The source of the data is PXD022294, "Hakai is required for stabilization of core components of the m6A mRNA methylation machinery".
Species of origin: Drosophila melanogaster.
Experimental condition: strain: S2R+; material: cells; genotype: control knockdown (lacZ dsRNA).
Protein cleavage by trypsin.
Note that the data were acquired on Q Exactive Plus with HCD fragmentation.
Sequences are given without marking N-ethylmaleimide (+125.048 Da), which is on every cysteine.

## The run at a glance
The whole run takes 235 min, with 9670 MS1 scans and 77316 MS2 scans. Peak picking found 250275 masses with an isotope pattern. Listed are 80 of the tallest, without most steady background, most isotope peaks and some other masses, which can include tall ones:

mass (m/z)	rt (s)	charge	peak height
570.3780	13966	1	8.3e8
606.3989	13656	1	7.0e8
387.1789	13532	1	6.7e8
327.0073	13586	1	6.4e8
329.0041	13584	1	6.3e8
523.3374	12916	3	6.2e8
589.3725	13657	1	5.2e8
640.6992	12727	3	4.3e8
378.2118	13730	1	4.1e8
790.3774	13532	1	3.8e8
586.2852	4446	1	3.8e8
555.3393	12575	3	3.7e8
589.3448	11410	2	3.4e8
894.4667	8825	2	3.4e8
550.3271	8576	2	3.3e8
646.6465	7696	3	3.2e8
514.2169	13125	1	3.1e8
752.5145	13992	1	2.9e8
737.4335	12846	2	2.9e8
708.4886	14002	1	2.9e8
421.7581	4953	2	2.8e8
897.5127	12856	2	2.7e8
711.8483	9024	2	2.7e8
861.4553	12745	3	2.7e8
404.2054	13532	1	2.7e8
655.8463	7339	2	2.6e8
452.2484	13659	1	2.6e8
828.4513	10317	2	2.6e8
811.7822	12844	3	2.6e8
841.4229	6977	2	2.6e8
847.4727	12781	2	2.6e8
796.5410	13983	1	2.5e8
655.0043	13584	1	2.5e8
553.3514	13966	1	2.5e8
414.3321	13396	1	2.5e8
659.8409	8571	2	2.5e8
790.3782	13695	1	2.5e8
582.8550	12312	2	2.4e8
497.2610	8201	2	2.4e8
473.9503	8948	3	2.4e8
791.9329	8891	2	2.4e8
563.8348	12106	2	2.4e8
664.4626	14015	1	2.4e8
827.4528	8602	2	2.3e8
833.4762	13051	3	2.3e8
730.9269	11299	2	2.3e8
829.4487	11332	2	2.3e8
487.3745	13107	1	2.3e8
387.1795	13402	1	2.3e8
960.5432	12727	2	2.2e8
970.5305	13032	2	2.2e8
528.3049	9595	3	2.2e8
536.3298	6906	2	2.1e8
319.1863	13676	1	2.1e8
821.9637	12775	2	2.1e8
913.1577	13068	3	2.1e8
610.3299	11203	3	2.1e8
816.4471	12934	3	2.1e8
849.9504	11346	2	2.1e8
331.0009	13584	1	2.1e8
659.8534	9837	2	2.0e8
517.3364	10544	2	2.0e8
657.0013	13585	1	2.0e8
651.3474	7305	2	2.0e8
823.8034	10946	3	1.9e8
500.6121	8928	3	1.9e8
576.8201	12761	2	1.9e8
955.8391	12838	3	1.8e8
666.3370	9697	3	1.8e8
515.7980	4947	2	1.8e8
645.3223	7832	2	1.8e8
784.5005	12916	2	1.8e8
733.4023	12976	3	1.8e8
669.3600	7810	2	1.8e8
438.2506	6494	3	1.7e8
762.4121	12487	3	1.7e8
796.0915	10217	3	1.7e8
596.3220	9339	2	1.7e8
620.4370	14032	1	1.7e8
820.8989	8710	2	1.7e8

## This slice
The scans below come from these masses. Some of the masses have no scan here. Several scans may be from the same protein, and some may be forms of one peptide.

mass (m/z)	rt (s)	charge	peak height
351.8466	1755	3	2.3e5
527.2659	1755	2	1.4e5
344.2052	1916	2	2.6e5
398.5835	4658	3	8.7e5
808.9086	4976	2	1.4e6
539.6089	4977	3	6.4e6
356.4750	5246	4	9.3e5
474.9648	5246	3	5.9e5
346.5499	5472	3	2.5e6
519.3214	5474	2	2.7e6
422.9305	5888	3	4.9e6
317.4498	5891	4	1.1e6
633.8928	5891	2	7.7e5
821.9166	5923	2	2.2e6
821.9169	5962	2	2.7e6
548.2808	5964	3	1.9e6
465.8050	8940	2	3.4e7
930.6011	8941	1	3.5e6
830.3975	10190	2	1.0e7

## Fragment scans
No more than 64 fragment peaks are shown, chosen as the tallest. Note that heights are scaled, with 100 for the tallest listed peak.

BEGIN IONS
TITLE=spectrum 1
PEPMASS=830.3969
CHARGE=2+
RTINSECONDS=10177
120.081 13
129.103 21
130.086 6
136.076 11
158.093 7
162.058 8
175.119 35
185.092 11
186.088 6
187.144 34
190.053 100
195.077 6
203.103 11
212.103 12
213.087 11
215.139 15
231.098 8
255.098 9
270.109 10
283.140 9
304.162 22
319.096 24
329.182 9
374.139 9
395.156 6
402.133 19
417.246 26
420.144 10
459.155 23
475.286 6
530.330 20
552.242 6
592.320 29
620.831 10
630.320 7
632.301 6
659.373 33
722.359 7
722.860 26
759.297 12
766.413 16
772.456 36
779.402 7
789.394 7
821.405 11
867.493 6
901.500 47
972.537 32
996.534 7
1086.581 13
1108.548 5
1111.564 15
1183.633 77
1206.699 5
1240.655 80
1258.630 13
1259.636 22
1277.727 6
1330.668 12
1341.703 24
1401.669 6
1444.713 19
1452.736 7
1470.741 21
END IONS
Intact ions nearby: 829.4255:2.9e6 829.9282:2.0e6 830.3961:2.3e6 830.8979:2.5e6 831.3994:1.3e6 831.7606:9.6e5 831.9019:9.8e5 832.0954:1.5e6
Interpretation: [+42.0106]-M[+15.9949]ETGPNAEIELLER
Conf.: 99%
Also possible: nothing close
Source protein: Proteasome-associated protein ECM29 homolog (CG8858, Q9V677)
Explained peaks: 190.053 = b1 | 1240.655 = y11 | 1183.633 = y10 | 901.500 = y7 | 772.456 = y6 | 175.119 = y1 | 659.373 = y5 | 972.537 = y8 | 592.320 = y10(2+) | 417.246 = y3 | 1341.703 = y12 | 319.096 = b2 | 459.155 = b4-H2O | 304.162 = y2 | 1470.741 = y13 | 530.330 = y4 | 402.133 = b3-H2O | 1086.581 = y9 | 759.297 = b7 | 212.103 = PN internal | 213.087 = ET-H2O internal | 203.103 = ET-CO internal | 420.144 = b3 | 620.831 = y11(2+) | 255.098 = b2-CH4SO | 283.140 = PNA internal | 231.098 = ET internal | 162.058 = a1 | 1452.736 = y13-H2O | 158.093 = y1-NH3 | 186.088 = NA internal

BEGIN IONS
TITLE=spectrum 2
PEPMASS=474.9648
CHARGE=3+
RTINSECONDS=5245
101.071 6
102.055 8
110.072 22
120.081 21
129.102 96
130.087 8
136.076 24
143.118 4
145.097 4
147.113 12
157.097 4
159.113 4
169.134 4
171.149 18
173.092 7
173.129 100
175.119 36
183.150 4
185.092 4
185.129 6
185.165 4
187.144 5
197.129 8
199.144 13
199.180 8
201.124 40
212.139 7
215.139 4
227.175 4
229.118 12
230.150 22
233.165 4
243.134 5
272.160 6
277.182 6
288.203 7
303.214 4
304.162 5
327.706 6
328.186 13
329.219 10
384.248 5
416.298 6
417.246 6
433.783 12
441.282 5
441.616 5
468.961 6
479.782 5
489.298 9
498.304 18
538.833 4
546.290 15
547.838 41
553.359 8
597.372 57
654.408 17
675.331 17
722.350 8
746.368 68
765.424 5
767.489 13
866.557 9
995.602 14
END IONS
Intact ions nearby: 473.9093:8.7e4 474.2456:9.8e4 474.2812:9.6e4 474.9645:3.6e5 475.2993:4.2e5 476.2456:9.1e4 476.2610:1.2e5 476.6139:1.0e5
Interpretation: TKVVEVLTHIKR
Conf.: 99%
Also possible: nothing close
Source protein: Proteasome-associated protein ECM29 homolog (CG8858, Q9V677)
Explained peaks: 597.372 = y10(2+) | 547.838 = y9(2+) | 175.119 = y1 | 110.072 = Imm-H | 230.150 = b2 | 498.304 = y8(2+) | 654.408 = y5 | 995.602 = y8 | 328.186 = VVE internal | 767.489 = y6 | 433.783 = y7(2+) | 329.219 = b3 | 489.298 = y8-H2O(2+) | 866.557 = y7 | 102.055 = Imm-E | 553.359 = y4 | 212.139 = b2-H2O | 416.298 = y3 | 327.706 = y5(2+) | 468.961 = parent-H2O(3+) | 277.182 = y4(2+) | 441.616 = y11(3+) iso1 | 441.282 = y11(3+) | 384.248 = y6(2+) | 303.214 = y2 | 538.833 = y9-H2O(2+)

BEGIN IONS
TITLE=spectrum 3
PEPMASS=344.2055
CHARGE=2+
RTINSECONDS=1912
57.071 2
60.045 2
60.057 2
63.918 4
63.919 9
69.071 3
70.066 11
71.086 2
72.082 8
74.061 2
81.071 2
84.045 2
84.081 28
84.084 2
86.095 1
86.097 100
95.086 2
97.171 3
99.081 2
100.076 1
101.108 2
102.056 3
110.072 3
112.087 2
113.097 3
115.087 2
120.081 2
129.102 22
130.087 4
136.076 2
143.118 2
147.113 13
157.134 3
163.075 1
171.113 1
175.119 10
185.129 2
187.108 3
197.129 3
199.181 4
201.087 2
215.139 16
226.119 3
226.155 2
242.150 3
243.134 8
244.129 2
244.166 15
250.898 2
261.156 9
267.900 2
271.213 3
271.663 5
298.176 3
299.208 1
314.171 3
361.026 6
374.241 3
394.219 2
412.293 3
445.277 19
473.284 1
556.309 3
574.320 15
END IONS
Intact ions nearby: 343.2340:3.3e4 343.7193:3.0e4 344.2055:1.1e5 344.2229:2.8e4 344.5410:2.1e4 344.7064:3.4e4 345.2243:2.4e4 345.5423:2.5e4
Interpretation: LEAAVGK
Conf.: 45%
Also possible: nothing close
Source protein: Proteasome-associated protein ECM29 homolog (CG8858, Q9V677), if the peptide is right
Explained peaks: 86.097 = Imm-L/I | 84.081 = Imm-K-NH3 | 129.102 = y1-H2O | 445.277 = y5 | 215.139 = a2 | 574.320 = y6 | 147.113 = y1 | 243.134 = b2 | 72.082 = Imm-V | 130.087 = y1-NH3 | 102.056 = Imm-E | 556.309 = y6-H2O | 242.150 = AAV internal | 187.108 = y2-NH3 | 374.241 = y4 | 314.171 = b3 | 84.045 = Imm-E-H2O | 143.118 = AV-CO internal | 201.087 = EA internal | 101.108 = Imm-K | 171.113 = AV internal

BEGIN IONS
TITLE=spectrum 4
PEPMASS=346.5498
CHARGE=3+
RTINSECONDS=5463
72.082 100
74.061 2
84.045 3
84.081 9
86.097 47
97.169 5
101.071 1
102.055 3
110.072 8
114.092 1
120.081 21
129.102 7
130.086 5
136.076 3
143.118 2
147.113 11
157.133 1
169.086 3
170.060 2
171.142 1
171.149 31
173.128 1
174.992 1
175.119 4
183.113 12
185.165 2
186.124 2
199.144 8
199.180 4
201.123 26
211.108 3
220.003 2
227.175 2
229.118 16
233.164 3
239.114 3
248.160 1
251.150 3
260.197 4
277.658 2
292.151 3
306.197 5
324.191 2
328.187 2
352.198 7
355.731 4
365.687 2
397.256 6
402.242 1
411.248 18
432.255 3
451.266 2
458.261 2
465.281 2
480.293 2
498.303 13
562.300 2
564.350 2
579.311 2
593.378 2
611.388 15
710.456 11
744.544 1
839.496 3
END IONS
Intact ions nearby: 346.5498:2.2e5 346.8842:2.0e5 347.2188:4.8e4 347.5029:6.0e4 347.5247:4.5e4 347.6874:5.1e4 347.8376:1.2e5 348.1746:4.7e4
Interpretation: VVEVLTHIK
Conf.: 99%
Also possible: nothing close
Source protein: Proteasome-associated protein ECM29 homolog (CG8858, Q9V677)
Explained peaks: 72.082 = Imm-V | 86.097 = Imm-L/I | 171.149 = a2 | 201.123 = VE-CO internal | 411.248 = y7-H2O(2+) | 229.118 = VE internal | 611.388 = y5 | 498.303 = y4 | 710.456 = y6 | 147.113 = y1 | 84.081 = Imm-K-NH3 | 199.144 = b2 | 110.072 = Imm-H | 129.102 = y1-H2O | 352.198 = LTH internal | 397.256 = y3 | 306.197 = y5(2+) | 130.086 = y1-NH3 | 260.197 = y2 | 355.731 = y6(2+) | 84.045 = Imm-E-H2O | 239.114 = TH internal | 251.150 = HI internal | 102.055 = Imm-E | 839.496 = y7 | 211.108 = VE-H2O internal | 465.281 = LTHI internal | 328.187 = b3 | 480.293 = y4-H2O | 451.266 = VLTH internal | 74.061 = y1(2+) | 593.378 = y5-H2O

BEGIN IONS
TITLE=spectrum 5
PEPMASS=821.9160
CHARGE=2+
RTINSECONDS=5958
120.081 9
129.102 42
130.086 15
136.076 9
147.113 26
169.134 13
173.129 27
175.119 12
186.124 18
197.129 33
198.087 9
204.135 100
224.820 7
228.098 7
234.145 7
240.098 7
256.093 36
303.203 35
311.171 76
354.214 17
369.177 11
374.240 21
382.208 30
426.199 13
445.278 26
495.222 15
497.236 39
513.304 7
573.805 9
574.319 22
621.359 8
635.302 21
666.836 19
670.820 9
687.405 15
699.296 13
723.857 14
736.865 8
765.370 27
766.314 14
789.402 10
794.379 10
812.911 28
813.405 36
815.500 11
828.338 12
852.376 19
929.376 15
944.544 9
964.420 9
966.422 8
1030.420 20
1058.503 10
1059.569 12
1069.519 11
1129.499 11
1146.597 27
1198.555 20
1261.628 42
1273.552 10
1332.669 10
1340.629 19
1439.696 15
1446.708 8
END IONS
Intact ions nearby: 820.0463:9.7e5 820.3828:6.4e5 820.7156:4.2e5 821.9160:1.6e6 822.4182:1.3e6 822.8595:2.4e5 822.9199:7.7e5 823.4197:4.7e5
Interpretation: [+26.0157]-LGNADSDEKLEAAVGK
Conf.: 80%
Also possible: nothing close
Source protein: Proteasome-associated protein ECM29 homolog (CG8858, Q9V677), if the peptide is right
Explained peaks: 204.135 = y2 | 311.171 = b3 | 129.102 = y1-H2O | 1261.628 = y12 | 497.236 = b5 | 813.405 = parent-NH3(2+) | 303.203 = y3 | 197.129 = b2 | 382.208 = b4 | 812.911 = parent-H2O(2+) | 1146.597 = y11 | 147.113 = y1 | 445.278 = y5 | 574.319 = y6 | 374.240 = y4 | 635.302 = b12(2+) | 1198.555 = b11 | 1340.629 = b13 | 666.836 = y13(2+) | 186.124 = y2-H2O | 354.214 = a4 | 130.086 = y1-NH3 | 1439.696 = b14 | 687.405 = y7 | 723.857 = y14(2+) | 699.296 = b7 | 169.134 = a2 | 1059.569 = y10 | 828.338 = b8 | 1069.519 = b10 | 815.500 = y8 | 1332.669 = y13 | 670.820 = b13(2+) | 573.805 = y11(2+) | 944.544 = y9 | 1446.708 = y14

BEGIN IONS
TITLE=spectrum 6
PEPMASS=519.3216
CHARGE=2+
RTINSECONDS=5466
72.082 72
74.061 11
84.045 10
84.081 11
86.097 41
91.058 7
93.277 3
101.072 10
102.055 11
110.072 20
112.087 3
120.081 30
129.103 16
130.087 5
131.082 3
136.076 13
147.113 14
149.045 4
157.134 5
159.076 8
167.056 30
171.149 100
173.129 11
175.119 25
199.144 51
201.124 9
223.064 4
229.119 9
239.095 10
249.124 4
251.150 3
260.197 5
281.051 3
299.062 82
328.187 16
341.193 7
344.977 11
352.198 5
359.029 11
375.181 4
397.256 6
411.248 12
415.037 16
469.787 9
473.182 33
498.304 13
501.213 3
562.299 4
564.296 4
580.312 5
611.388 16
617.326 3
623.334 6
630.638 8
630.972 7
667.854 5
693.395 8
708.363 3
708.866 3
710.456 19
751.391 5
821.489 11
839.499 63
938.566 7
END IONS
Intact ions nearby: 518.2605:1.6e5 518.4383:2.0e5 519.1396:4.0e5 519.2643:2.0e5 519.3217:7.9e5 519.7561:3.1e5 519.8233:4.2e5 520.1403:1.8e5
The same neutral mass as scan 4, in a different charge state and at about the same time. Recurring here: that scan's b3, y1, y2, y3, y4, y5, y6 and y7.
Interpretation: VVEVLTHIK
Conf.: 99%
Also possible: nothing close
Source protein: Proteasome-associated protein ECM29 homolog (CG8858, Q9V677)
Explained peaks: 171.149 = a2 | 72.082 = Imm-V | 839.499 = y7 | 199.144 = b2 | 86.097 = Imm-L/I | 110.072 = Imm-H | 710.456 = y6 | 611.388 = y5 | 328.187 = b3 | 129.103 = y1-H2O | 147.113 = y1 | 498.304 = y4 | 411.248 = y7-H2O(2+) | 84.081 = Imm-K-NH3 | 821.489 = y7-H2O | 102.055 = Imm-E | 74.061 = Imm-T | 84.045 = Imm-E-H2O | 229.119 = VE internal | 469.787 = y8(2+) | 201.124 = VE-CO internal | 938.566 = y8 | 397.256 = y3 | 260.197 = y2 | 130.087 = y1-NH3 | 352.198 = LTH internal | 251.150 = HI internal

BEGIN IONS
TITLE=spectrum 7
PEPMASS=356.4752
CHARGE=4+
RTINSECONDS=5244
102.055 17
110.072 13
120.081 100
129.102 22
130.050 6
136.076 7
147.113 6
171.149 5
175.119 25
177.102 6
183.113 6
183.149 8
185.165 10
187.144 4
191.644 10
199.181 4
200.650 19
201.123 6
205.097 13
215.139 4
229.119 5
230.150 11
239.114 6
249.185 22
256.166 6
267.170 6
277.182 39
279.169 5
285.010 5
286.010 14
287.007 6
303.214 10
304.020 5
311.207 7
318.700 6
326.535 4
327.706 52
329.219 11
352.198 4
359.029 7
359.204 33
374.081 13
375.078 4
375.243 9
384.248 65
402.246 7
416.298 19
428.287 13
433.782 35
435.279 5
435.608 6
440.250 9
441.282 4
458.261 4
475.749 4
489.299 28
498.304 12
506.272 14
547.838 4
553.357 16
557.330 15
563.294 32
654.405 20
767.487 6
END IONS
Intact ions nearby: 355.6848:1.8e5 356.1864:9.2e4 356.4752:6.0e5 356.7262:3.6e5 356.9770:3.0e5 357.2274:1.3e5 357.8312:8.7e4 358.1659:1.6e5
Same neutral mass as scan 2, in a different charge state and at about the same time. Recurring here: scan 2's y5, y5(2+), y6, y6(2+), y7(2+), y8(2+), y9(2+) and y11(3+).
Interpretation: TKVVEVLTHIKR
Conf.: 99%
Also possible: nothing close
Source protein: Proteasome-associated protein ECM29 homolog (CG8858, Q9V677)
Explained peaks: 384.248 = y6(2+) | 327.706 = y5(2+) | 277.182 = y4(2+) | 433.782 = y7(2+) | 489.299 = y8-H2O(2+) | 175.119 = y1 | 654.405 = y5 | 416.298 = y3 | 102.055 = Imm-E | 553.357 = y4 | 557.330 = b5 | 428.287 = b4 | 110.072 = Imm-H | 498.304 = y8(2+) | 230.150 = b2 | 329.219 = b3 | 303.214 = y2 | 375.243 = y6-H2O(2+) | 311.207 = b3-H2O | 201.123 = VE-CO internal | 767.487 = y6 | 239.114 = TH internal | 318.700 = y5-H2O(2+) | 229.119 = VE internal | 279.169 = b5(2+) | 441.282 = y11(3+) | 352.198 = LTH internal | 215.139 = LT internal | 187.144 = LT-CO internal | 547.838 = y9(2+)

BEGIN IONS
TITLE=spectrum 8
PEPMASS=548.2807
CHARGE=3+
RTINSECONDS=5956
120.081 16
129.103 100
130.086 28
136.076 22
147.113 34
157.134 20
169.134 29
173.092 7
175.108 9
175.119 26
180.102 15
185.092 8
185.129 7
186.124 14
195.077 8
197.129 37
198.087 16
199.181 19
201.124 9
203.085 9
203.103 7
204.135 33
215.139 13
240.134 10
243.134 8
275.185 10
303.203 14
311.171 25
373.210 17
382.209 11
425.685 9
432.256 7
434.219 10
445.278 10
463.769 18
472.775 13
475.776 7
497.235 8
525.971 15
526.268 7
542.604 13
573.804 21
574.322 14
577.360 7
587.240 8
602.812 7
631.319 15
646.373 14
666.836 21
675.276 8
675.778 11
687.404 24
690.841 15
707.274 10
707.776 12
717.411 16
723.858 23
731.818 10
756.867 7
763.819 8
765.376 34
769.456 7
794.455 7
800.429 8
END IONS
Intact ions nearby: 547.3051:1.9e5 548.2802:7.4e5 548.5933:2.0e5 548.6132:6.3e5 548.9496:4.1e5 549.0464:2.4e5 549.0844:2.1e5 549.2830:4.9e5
Interpretation: [+26.0157]-LGNADSDEKLEAAVGK
Conf.: 80%
Also possible: nothing close
Source protein: Proteasome-associated protein ECM29 homolog (CG8858, Q9V677), if the peptide is right
Explained peaks: 129.103 = y1-H2O | 197.129 = b2 | 147.113 = y1 | 204.135 = y2 | 169.134 = a2 | 130.086 = y1-NH3 | 311.171 = b3 | 687.404 = y7 | 723.858 = y14(2+) | 573.804 = y11(2+) | 666.836 = y13(2+) | 463.769 = y9-H2O(2+) | 631.319 = y12(2+) | 574.322 = y6 | 186.124 = y2-H2O | 303.203 = y3 | 542.604 = parent-NH3(3+) | 472.775 = y9(2+) | 382.209 = b4 | 445.278 = y5 | 497.235 = b5

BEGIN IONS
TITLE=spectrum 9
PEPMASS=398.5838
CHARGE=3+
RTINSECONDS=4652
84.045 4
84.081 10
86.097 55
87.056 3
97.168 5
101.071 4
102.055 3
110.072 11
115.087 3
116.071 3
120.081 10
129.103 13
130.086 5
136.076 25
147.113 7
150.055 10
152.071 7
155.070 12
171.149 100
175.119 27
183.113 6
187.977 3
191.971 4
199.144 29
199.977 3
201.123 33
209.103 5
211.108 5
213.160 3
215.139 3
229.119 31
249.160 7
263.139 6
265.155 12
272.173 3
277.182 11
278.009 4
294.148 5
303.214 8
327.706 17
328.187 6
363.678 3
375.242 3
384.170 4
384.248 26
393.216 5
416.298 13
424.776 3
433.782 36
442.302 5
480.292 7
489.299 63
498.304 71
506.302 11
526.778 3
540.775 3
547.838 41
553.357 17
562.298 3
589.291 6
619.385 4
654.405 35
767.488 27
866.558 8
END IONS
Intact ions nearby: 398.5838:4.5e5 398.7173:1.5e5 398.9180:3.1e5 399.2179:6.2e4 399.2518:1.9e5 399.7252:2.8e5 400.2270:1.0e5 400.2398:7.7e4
Against scan 6, the neutral mass is about 156.10 Da heavier. Recurring here: that scan's b2 and b3. Shifted by that mass: that scan's y1 to 303.214 (y2 here), y2 to 416.298 (y3 here), y3 to 553.357 (y4 here), y4 to 654.405 (y5 here), y5 to 767.488 (y6 here).
Interpretation: VVEVLTHIKR
Conf.: 99%
Also possible: nothing close
Source protein: Proteasome-associated protein ECM29 homolog (CG8858, Q9V677)
Explained peaks: 171.149 = a2 | 498.304 = y8(2+) | 489.299 = y8-H2O(2+) | 86.097 = Imm-L/I | 547.838 = y9(2+) | 433.782 = y7(2+) | 654.405 = y5 | 201.123 = VE-CO internal | 229.119 = VE internal | 199.144 = b2 | 175.119 = y1 | 767.488 = y6 | 384.248 = y6(2+) | 327.706 = y5(2+) | 553.357 = y4 | 416.298 = y3 | 110.072 = Imm-H | 277.182 = y4(2+) | 84.081 = Imm-K-NH3 | 303.214 = y2 | 866.558 = y7 | 480.292 = THIK internal | 328.187 = b3 | 211.108 = VE-H2O internal | 84.045 = Imm-E-H2O | 424.776 = y7-H2O(2+) | 215.139 = LT internal | 102.055 = Imm-E | 213.160 = VL internal | 375.242 = y6-H2O(2+)

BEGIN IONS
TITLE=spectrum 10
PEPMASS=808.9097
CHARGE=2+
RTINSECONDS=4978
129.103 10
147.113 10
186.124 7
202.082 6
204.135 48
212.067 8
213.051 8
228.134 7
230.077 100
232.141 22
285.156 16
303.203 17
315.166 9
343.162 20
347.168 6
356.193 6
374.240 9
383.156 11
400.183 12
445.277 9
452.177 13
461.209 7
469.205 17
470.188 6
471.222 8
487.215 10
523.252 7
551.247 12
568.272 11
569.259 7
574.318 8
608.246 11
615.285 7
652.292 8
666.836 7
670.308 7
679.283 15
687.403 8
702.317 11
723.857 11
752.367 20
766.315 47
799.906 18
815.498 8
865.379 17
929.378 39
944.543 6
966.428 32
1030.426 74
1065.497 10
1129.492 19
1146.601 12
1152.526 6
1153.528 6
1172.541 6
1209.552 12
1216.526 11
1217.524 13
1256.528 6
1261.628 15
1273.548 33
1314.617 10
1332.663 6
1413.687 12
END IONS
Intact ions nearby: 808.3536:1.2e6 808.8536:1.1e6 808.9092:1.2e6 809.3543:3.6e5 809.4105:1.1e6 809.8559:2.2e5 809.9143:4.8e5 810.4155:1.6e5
Interpretation: LGNADSDEKLEAAVGK
Conf.: 99%
Also possible: nothing close
Source protein: Proteasome-associated protein ECM29 homolog (CG8858, Q9V677)
Explained peaks: 204.135 = y2 | 752.367 = y15(2+) | 799.906 = parent-H2O(2+) | 303.203 = y3 | 285.156 = b3 | 1261.628 = y12 | 1413.687 = b14 | 1146.601 = y11 | 723.857 = y14(2+) | 129.103 = y1-H2O | 147.113 = y1 | 1314.617 = b13 | 445.277 = y5 | 374.240 = y4 | 574.318 = y6 | 687.403 = y7 | 815.498 = y8 | 471.222 = b5 | 228.134 = AVG internal | 186.124 = y2-H2O | 666.836 = y13(2+) | 356.193 = b4 | 944.543 = y9 | 1172.541 = b11 | 1332.663 = y13
Probably co-isolated: DNLGSVTYSAM[+15.9949]NDGR/2 at m/z 808.35, with 230.077 = b2 | 232.141 = y2 | 343.162 = b3 | 347.168 = y3 | 400.183 = b4 | 461.209 = y4 | 487.215 = b5 | 608.246 = y5 | 679.283 = y6 | 766.315 = y7 | 929.378 = y8 | 1030.426 = y9 | 1129.492 = y10 | 1216.526 = y11 | 1273.548 = y12

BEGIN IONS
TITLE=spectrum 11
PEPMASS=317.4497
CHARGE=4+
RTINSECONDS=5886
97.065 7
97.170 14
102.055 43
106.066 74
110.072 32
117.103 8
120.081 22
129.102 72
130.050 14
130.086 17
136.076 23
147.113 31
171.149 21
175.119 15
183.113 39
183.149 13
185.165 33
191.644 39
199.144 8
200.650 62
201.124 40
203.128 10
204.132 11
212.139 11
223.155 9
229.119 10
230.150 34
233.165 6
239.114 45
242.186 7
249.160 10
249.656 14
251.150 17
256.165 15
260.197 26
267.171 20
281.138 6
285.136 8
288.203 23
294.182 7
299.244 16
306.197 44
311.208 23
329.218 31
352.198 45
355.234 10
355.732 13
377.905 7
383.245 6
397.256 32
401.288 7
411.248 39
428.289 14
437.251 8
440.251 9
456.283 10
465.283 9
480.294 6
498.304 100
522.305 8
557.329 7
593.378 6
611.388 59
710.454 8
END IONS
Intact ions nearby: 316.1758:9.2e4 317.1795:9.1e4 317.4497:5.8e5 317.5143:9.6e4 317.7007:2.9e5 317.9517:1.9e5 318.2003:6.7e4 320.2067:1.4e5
Compared with scan 7, the neutral mass is about 156.10 Da lighter. Shared peaks include scan 7's b2, b3, b4 and b5. Moved by the same mass, divided by the ion's charge: scan 7's y2 to 147.113 (y1 here), y3 to 260.197 (y2 here), y4 to 397.256 (y3 here), y5 to 498.304 (y4 here), y5(2+) to 249.656 (y4(2+) here).
Interpretation: TKVVEVLTHIK
Conf.: 99%
Also possible: nothing close
Source protein: Proteasome-associated protein ECM29 homolog (CG8858, Q9V677)
Explained peaks: 498.304 = y4 | 129.102 = y1-H2O | 611.388 = y5 | 352.198 = LTH internal | 306.197 = y5(2+) | 102.055 = Imm-E | 411.248 = y7-H2O(2+) | 230.150 = b2 | 110.072 = Imm-H | 397.256 = y3 | 329.218 = b3 | 147.113 = y1 | 260.197 = y2 | 311.208 = b3-H2O | 130.086 = y1-NH3 | 428.289 = b4 | 249.656 = y4(2+) | 355.732 = y6(2+) | 212.139 = b2-H2O | 456.283 = KVVE internal | 465.283 = LTHI internal | 710.454 = y6 | 557.329 = b5 | 242.186 = y2-H2O | 593.378 = y5-H2O | 480.294 = y4-H2O

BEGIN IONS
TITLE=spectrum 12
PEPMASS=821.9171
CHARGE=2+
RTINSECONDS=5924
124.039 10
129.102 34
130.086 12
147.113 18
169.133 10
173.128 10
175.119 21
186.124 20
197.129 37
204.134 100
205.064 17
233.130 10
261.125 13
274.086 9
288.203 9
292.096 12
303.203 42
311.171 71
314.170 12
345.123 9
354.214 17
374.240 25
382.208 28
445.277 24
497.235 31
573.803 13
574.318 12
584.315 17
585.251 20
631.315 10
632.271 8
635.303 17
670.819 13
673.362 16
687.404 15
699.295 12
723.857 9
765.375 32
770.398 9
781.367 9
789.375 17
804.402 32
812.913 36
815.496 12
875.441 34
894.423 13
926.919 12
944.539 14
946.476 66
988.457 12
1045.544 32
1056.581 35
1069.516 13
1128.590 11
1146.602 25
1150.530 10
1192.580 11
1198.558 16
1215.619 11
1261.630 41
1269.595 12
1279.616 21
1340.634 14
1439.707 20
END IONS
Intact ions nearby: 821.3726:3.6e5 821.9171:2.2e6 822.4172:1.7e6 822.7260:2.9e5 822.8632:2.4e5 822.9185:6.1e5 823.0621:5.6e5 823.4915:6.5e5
Relative to scan 10, this peptide measures about 26.01 Da heavier. The peaks in common include that scan's y5, y6, y7, y8, y9, y11, y12 and y14(2+). Shifted by that mass: that scan's b3 to 311.171, b4 to 382.208, b5 to 497.235, b11 to 1198.558, b13 to 1340.634.
Interpretation: [+26.0157]-LGNADSDEKLEAAVGK
Conf.: 60%
Also possible: nothing close
Source protein: Proteasome-associated protein ECM29 homolog (CG8858, Q9V677), if the peptide is right
Explained peaks: 204.134 = y2 | 311.171 = b3 | 303.203 = y3 | 1261.630 = y12 | 197.129 = b2 | 812.913 = parent-H2O(2+) | 129.102 = y1-H2O | 497.235 = b5 | 382.208 = b4 | 1146.602 = y11 | 374.240 = y4 | 445.277 = y5 | 186.124 = y2-H2O | 1439.707 = b14 | 147.113 = y1 | 354.214 = a4 | 635.303 = b12(2+) | 1198.558 = b11 | 687.404 = y7 | 944.539 = y9 | 1340.634 = b13 | 573.803 = y11(2+) | 670.819 = b13(2+) | 1069.516 = b10 | 130.086 = y1-NH3 | 699.295 = b7 | 574.318 = y6 | 1269.595 = b12 | 314.170 = LEA internal | 815.496 = y8 | 1128.590 = y11-H2O | 169.133 = a2 | 631.315 = y12(2+) | 723.857 = y14(2+)

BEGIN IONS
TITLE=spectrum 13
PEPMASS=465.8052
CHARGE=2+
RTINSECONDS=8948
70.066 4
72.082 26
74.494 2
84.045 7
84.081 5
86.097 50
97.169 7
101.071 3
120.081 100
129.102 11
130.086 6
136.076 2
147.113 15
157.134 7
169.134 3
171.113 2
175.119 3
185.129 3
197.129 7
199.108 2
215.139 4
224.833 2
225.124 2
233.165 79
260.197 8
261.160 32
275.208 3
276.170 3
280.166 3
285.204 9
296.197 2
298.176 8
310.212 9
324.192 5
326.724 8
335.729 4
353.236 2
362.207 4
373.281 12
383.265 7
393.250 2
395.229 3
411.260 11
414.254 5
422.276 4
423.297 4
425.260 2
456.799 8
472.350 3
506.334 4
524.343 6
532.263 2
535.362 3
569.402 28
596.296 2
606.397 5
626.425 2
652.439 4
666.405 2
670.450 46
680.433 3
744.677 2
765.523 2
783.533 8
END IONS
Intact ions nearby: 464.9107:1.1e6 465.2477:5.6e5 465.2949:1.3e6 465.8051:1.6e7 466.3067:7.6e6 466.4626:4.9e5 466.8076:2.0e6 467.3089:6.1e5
Interpretation: FLTPVILK
Conf.: 99%
Also possible: nothing close
Source protein: Proteasome-associated protein ECM29 homolog (CG8858, Q9V677)
Explained peaks: 120.081 = Imm-F | 233.165 = a2 | 86.097 = Imm-L/I | 670.450 = y6 | 261.160 = b2 | 569.402 = y5 | 72.082 = Imm-V | 147.113 = y1 | 373.281 = y3 | 411.260 = LTPV internal | 129.102 = y1-H2O | 285.204 = y5(2+) | 310.212 = PVI internal | 326.724 = y6-H2O(2+) | 783.533 = y7 | 298.176 = TPV internal | 260.197 = y2 | 456.799 = parent-H2O(2+) | 197.129 = PV internal | 383.265 = y7-H2O(2+) | 130.086 = y1-NH3 | 84.081 = Imm-K-NH3 | 70.066 = Imm-P | 423.297 = PVIL internal | 215.139 = LT internal | 362.207 = b3 | 335.729 = y6(2+) | 652.439 = y6-H2O | 169.134 = PV-CO internal | 280.166 = TPV-H2O internal | 472.350 = y4 | 765.523 = y7-H2O | 199.108 = TP internal | 171.113 = TP-CO internal

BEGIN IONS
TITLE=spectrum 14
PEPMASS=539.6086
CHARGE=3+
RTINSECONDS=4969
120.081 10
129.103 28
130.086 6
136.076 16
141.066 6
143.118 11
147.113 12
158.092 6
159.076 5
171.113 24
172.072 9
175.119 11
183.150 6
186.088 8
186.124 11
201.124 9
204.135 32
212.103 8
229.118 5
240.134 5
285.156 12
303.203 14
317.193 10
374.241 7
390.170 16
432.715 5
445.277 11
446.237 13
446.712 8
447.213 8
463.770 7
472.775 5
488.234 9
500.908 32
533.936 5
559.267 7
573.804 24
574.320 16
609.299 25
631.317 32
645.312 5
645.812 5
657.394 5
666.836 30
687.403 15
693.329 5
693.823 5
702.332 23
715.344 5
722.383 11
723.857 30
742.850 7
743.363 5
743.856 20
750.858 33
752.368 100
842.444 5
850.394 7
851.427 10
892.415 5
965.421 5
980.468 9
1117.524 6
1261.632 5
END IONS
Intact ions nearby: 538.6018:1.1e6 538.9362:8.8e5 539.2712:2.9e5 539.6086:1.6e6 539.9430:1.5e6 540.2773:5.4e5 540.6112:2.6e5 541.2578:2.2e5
The same neutral mass as scan 10, at another charge and at about the same time. The peaks in common include that scan's y4, y5, y6, y7, y12, y13(2+), y14(2+) and y15(2+).
Interpretation: LGNADSDEKLEAAVGK
Conf.: 99%
Also possible: nothing close
Source protein: Proteasome-associated protein ECM29 homolog (CG8858, Q9V677)
Explained peaks: 752.368 = y15(2+) | 204.135 = y2 | 631.317 = y12(2+) | 723.857 = y14(2+) | 666.836 = y13(2+) | 129.103 = y1-H2O | 573.804 = y11(2+) | 171.113 = b2 | 743.856 = y15-NH3(2+) | 574.320 = y6 | 687.403 = y7 | 303.203 = y3 | 147.113 = y1 | 285.156 = b3 | 445.277 = y5 | 143.118 = a2 | 186.124 = y2-H2O | 172.072 = GN internal | 186.088 = NA internal | 463.770 = y9-H2O(2+) | 374.241 = y4 | 158.092 = NA-CO internal | 130.086 = y1-NH3 | 743.363 = y15-H2O(2+) | 533.936 = parent-NH3(3+) | 472.775 = y9(2+) | 1261.632 = y12 | 715.344 = y14-NH3(2+)
Probably co-isolated: IPNATHEEIYEAAR/3 at m/z 538.60, with 175.119 = y1 | 317.193 = y3 | 446.237 = y4 | 609.299 = y5 | 722.383 = y6 | 851.427 = y7 | 892.415 = b8 | 980.468 = y8 | 1117.524 = y9

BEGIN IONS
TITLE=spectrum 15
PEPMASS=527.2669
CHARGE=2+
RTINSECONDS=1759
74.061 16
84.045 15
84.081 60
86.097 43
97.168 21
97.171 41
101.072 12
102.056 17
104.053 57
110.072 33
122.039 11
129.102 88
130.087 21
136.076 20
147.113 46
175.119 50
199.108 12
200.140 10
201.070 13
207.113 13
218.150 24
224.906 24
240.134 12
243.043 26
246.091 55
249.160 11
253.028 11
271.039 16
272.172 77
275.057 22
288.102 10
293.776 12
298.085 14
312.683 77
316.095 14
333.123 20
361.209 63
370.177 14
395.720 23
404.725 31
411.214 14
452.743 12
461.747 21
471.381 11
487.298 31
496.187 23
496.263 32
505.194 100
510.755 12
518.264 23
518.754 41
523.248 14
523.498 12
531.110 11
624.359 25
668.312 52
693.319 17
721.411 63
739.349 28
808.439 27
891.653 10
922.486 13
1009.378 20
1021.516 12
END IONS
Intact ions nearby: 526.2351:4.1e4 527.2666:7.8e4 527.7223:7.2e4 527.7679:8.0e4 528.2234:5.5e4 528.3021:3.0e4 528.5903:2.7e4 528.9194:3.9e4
Interpretation: MNSPHNVVR
Conf.: 99%
Also possible: nothing close
Source protein: Proteasome-associated protein ECM29 homolog (CG8858, Q9V677)
Explained peaks: 312.683 = y5(2+) | 721.411 = y6 | 361.209 = y6(2+) | 104.053 = Imm-M | 246.091 = b2 | 175.119 = y1 | 518.754 = parent-NH3(2+) | 110.072 = Imm-H | 404.725 = y7(2+) | 487.298 = y4 | 808.439 = y7 | 624.359 = y5 | 518.264 = parent-H2O(2+) | 395.720 = y7-H2O(2+) | 461.747 = y8(2+) | 333.123 = b3 | 316.095 = b3-NH3 | 922.486 = y8 | 452.743 = y8-H2O(2+)

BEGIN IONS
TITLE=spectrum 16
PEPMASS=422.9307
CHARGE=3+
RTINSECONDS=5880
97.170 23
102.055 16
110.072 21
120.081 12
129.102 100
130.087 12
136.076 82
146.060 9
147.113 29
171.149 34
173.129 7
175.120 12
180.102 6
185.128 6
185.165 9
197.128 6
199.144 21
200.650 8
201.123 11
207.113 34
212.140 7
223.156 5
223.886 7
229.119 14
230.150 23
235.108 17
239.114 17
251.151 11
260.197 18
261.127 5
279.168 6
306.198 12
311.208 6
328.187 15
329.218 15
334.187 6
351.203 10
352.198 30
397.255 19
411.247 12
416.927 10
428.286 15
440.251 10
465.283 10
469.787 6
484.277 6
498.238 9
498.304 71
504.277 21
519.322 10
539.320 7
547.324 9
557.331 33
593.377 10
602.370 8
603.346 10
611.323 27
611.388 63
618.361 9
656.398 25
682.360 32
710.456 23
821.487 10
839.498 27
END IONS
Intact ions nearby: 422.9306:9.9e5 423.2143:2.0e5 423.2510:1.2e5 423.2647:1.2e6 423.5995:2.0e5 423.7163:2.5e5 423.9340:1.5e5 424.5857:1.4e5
The same neutral mass as scan 11, in a different charge state and at about the same time. The peaks in common include that scan's b5, y1, y2, y3, y4, y5, y5(2+) and y6.
Interpretation: TKVVEVLTHIK
Conf.: 99%
Also possible: nothing close
Source protein: Proteasome-associated protein ECM29 homolog (CG8858, Q9V677)
Explained peaks: 129.102 = y1-H2O | 498.304 = y4 | 611.388 = y5 | 171.149 = VV-CO internal | 557.331 = b5 | 352.198 = LTH internal | 147.113 = y1 | 839.498 = y7 | 656.398 = b6 | 230.150 = b2 | 710.456 = y6 | 199.144 = VV internal | 110.072 = Imm-H | 397.255 = y3 | 260.197 = y2 | 239.114 = TH internal | 102.055 = Imm-E | 329.218 = b3 | 428.286 = b4 | 328.187 = VVE internal | 229.119 = VE internal | 130.087 = y1-NH3 | 306.198 = y5(2+) | 411.247 = y7-H2O(2+) | 201.123 = VE-CO internal | 251.151 = HI internal | 465.283 = LTHI internal | 416.927 = parent-H2O(3+) | 519.322 = y9(2+) | 821.487 = y7-H2O | 593.377 = y5-H2O | 212.140 = b2-H2O | 539.320 = b5-H2O | 279.168 = b5(2+) | 334.187 = LTH-H2O internal | 311.208 = b3-H2O | 469.787 = y8(2+) | 223.156 = HI-CO internal
Probably co-isolated: YAIM[+15.9949]FGK/2 at m/z 423.21, with 235.108 = b2 | 351.203 = y3 | 498.238 = y4 | 611.323 = y5 | 682.360 = y6

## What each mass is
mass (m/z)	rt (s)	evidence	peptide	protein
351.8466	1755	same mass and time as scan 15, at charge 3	MNSPHNVVR	CG8858
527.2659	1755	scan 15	MNSPHNVVR	CG8858
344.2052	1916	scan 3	LEAAVGK (only a guess)	CG8858, if the peptide is right
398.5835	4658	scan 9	VVEVLTHIKR	CG8858
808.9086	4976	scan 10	LGNADSDEKLEAAVGK	CG8858
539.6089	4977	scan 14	LGNADSDEKLEAAVGK	CG8858
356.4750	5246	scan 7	TKVVEVLTHIKR	CG8858
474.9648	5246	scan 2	TKVVEVLTHIKR	CG8858
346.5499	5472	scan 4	VVEVLTHIK	CG8858
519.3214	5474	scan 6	VVEVLTHIK	CG8858
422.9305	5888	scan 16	TKVVEVLTHIK	CG8858
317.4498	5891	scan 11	TKVVEVLTHIK	CG8858
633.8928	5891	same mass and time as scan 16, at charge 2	TKVVEVLTHIK	CG8858
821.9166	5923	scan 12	[+26.0157]-LGNADSDEKLEAAVGK (uncertain)	CG8858, if the peptide is right
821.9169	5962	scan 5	[+26.0157]-LGNADSDEKLEAAVGK (uncertain)	CG8858, if the peptide is right
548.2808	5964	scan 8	[+26.0157]-LGNADSDEKLEAAVGK (uncertain)	CG8858, if the peptide is right
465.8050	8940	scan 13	FLTPVILK	CG8858
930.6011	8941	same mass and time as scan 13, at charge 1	FLTPVILK	CG8858
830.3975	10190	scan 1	[+42.0106]-M[+15.9949]ETGPNAEIELLER	CG8858

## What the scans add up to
- Scans 1, 2, 4, 6, 7, 9, 10, 11, 13, 14, 15 and 16: 8 peptides of Proteasome-associated protein ECM29 homolog (CG8858, Q9V677). These scans cover residues 1-14 and 19-63 of its 1890 residues. Scans 3, 5, 8 and 12 may belong here too.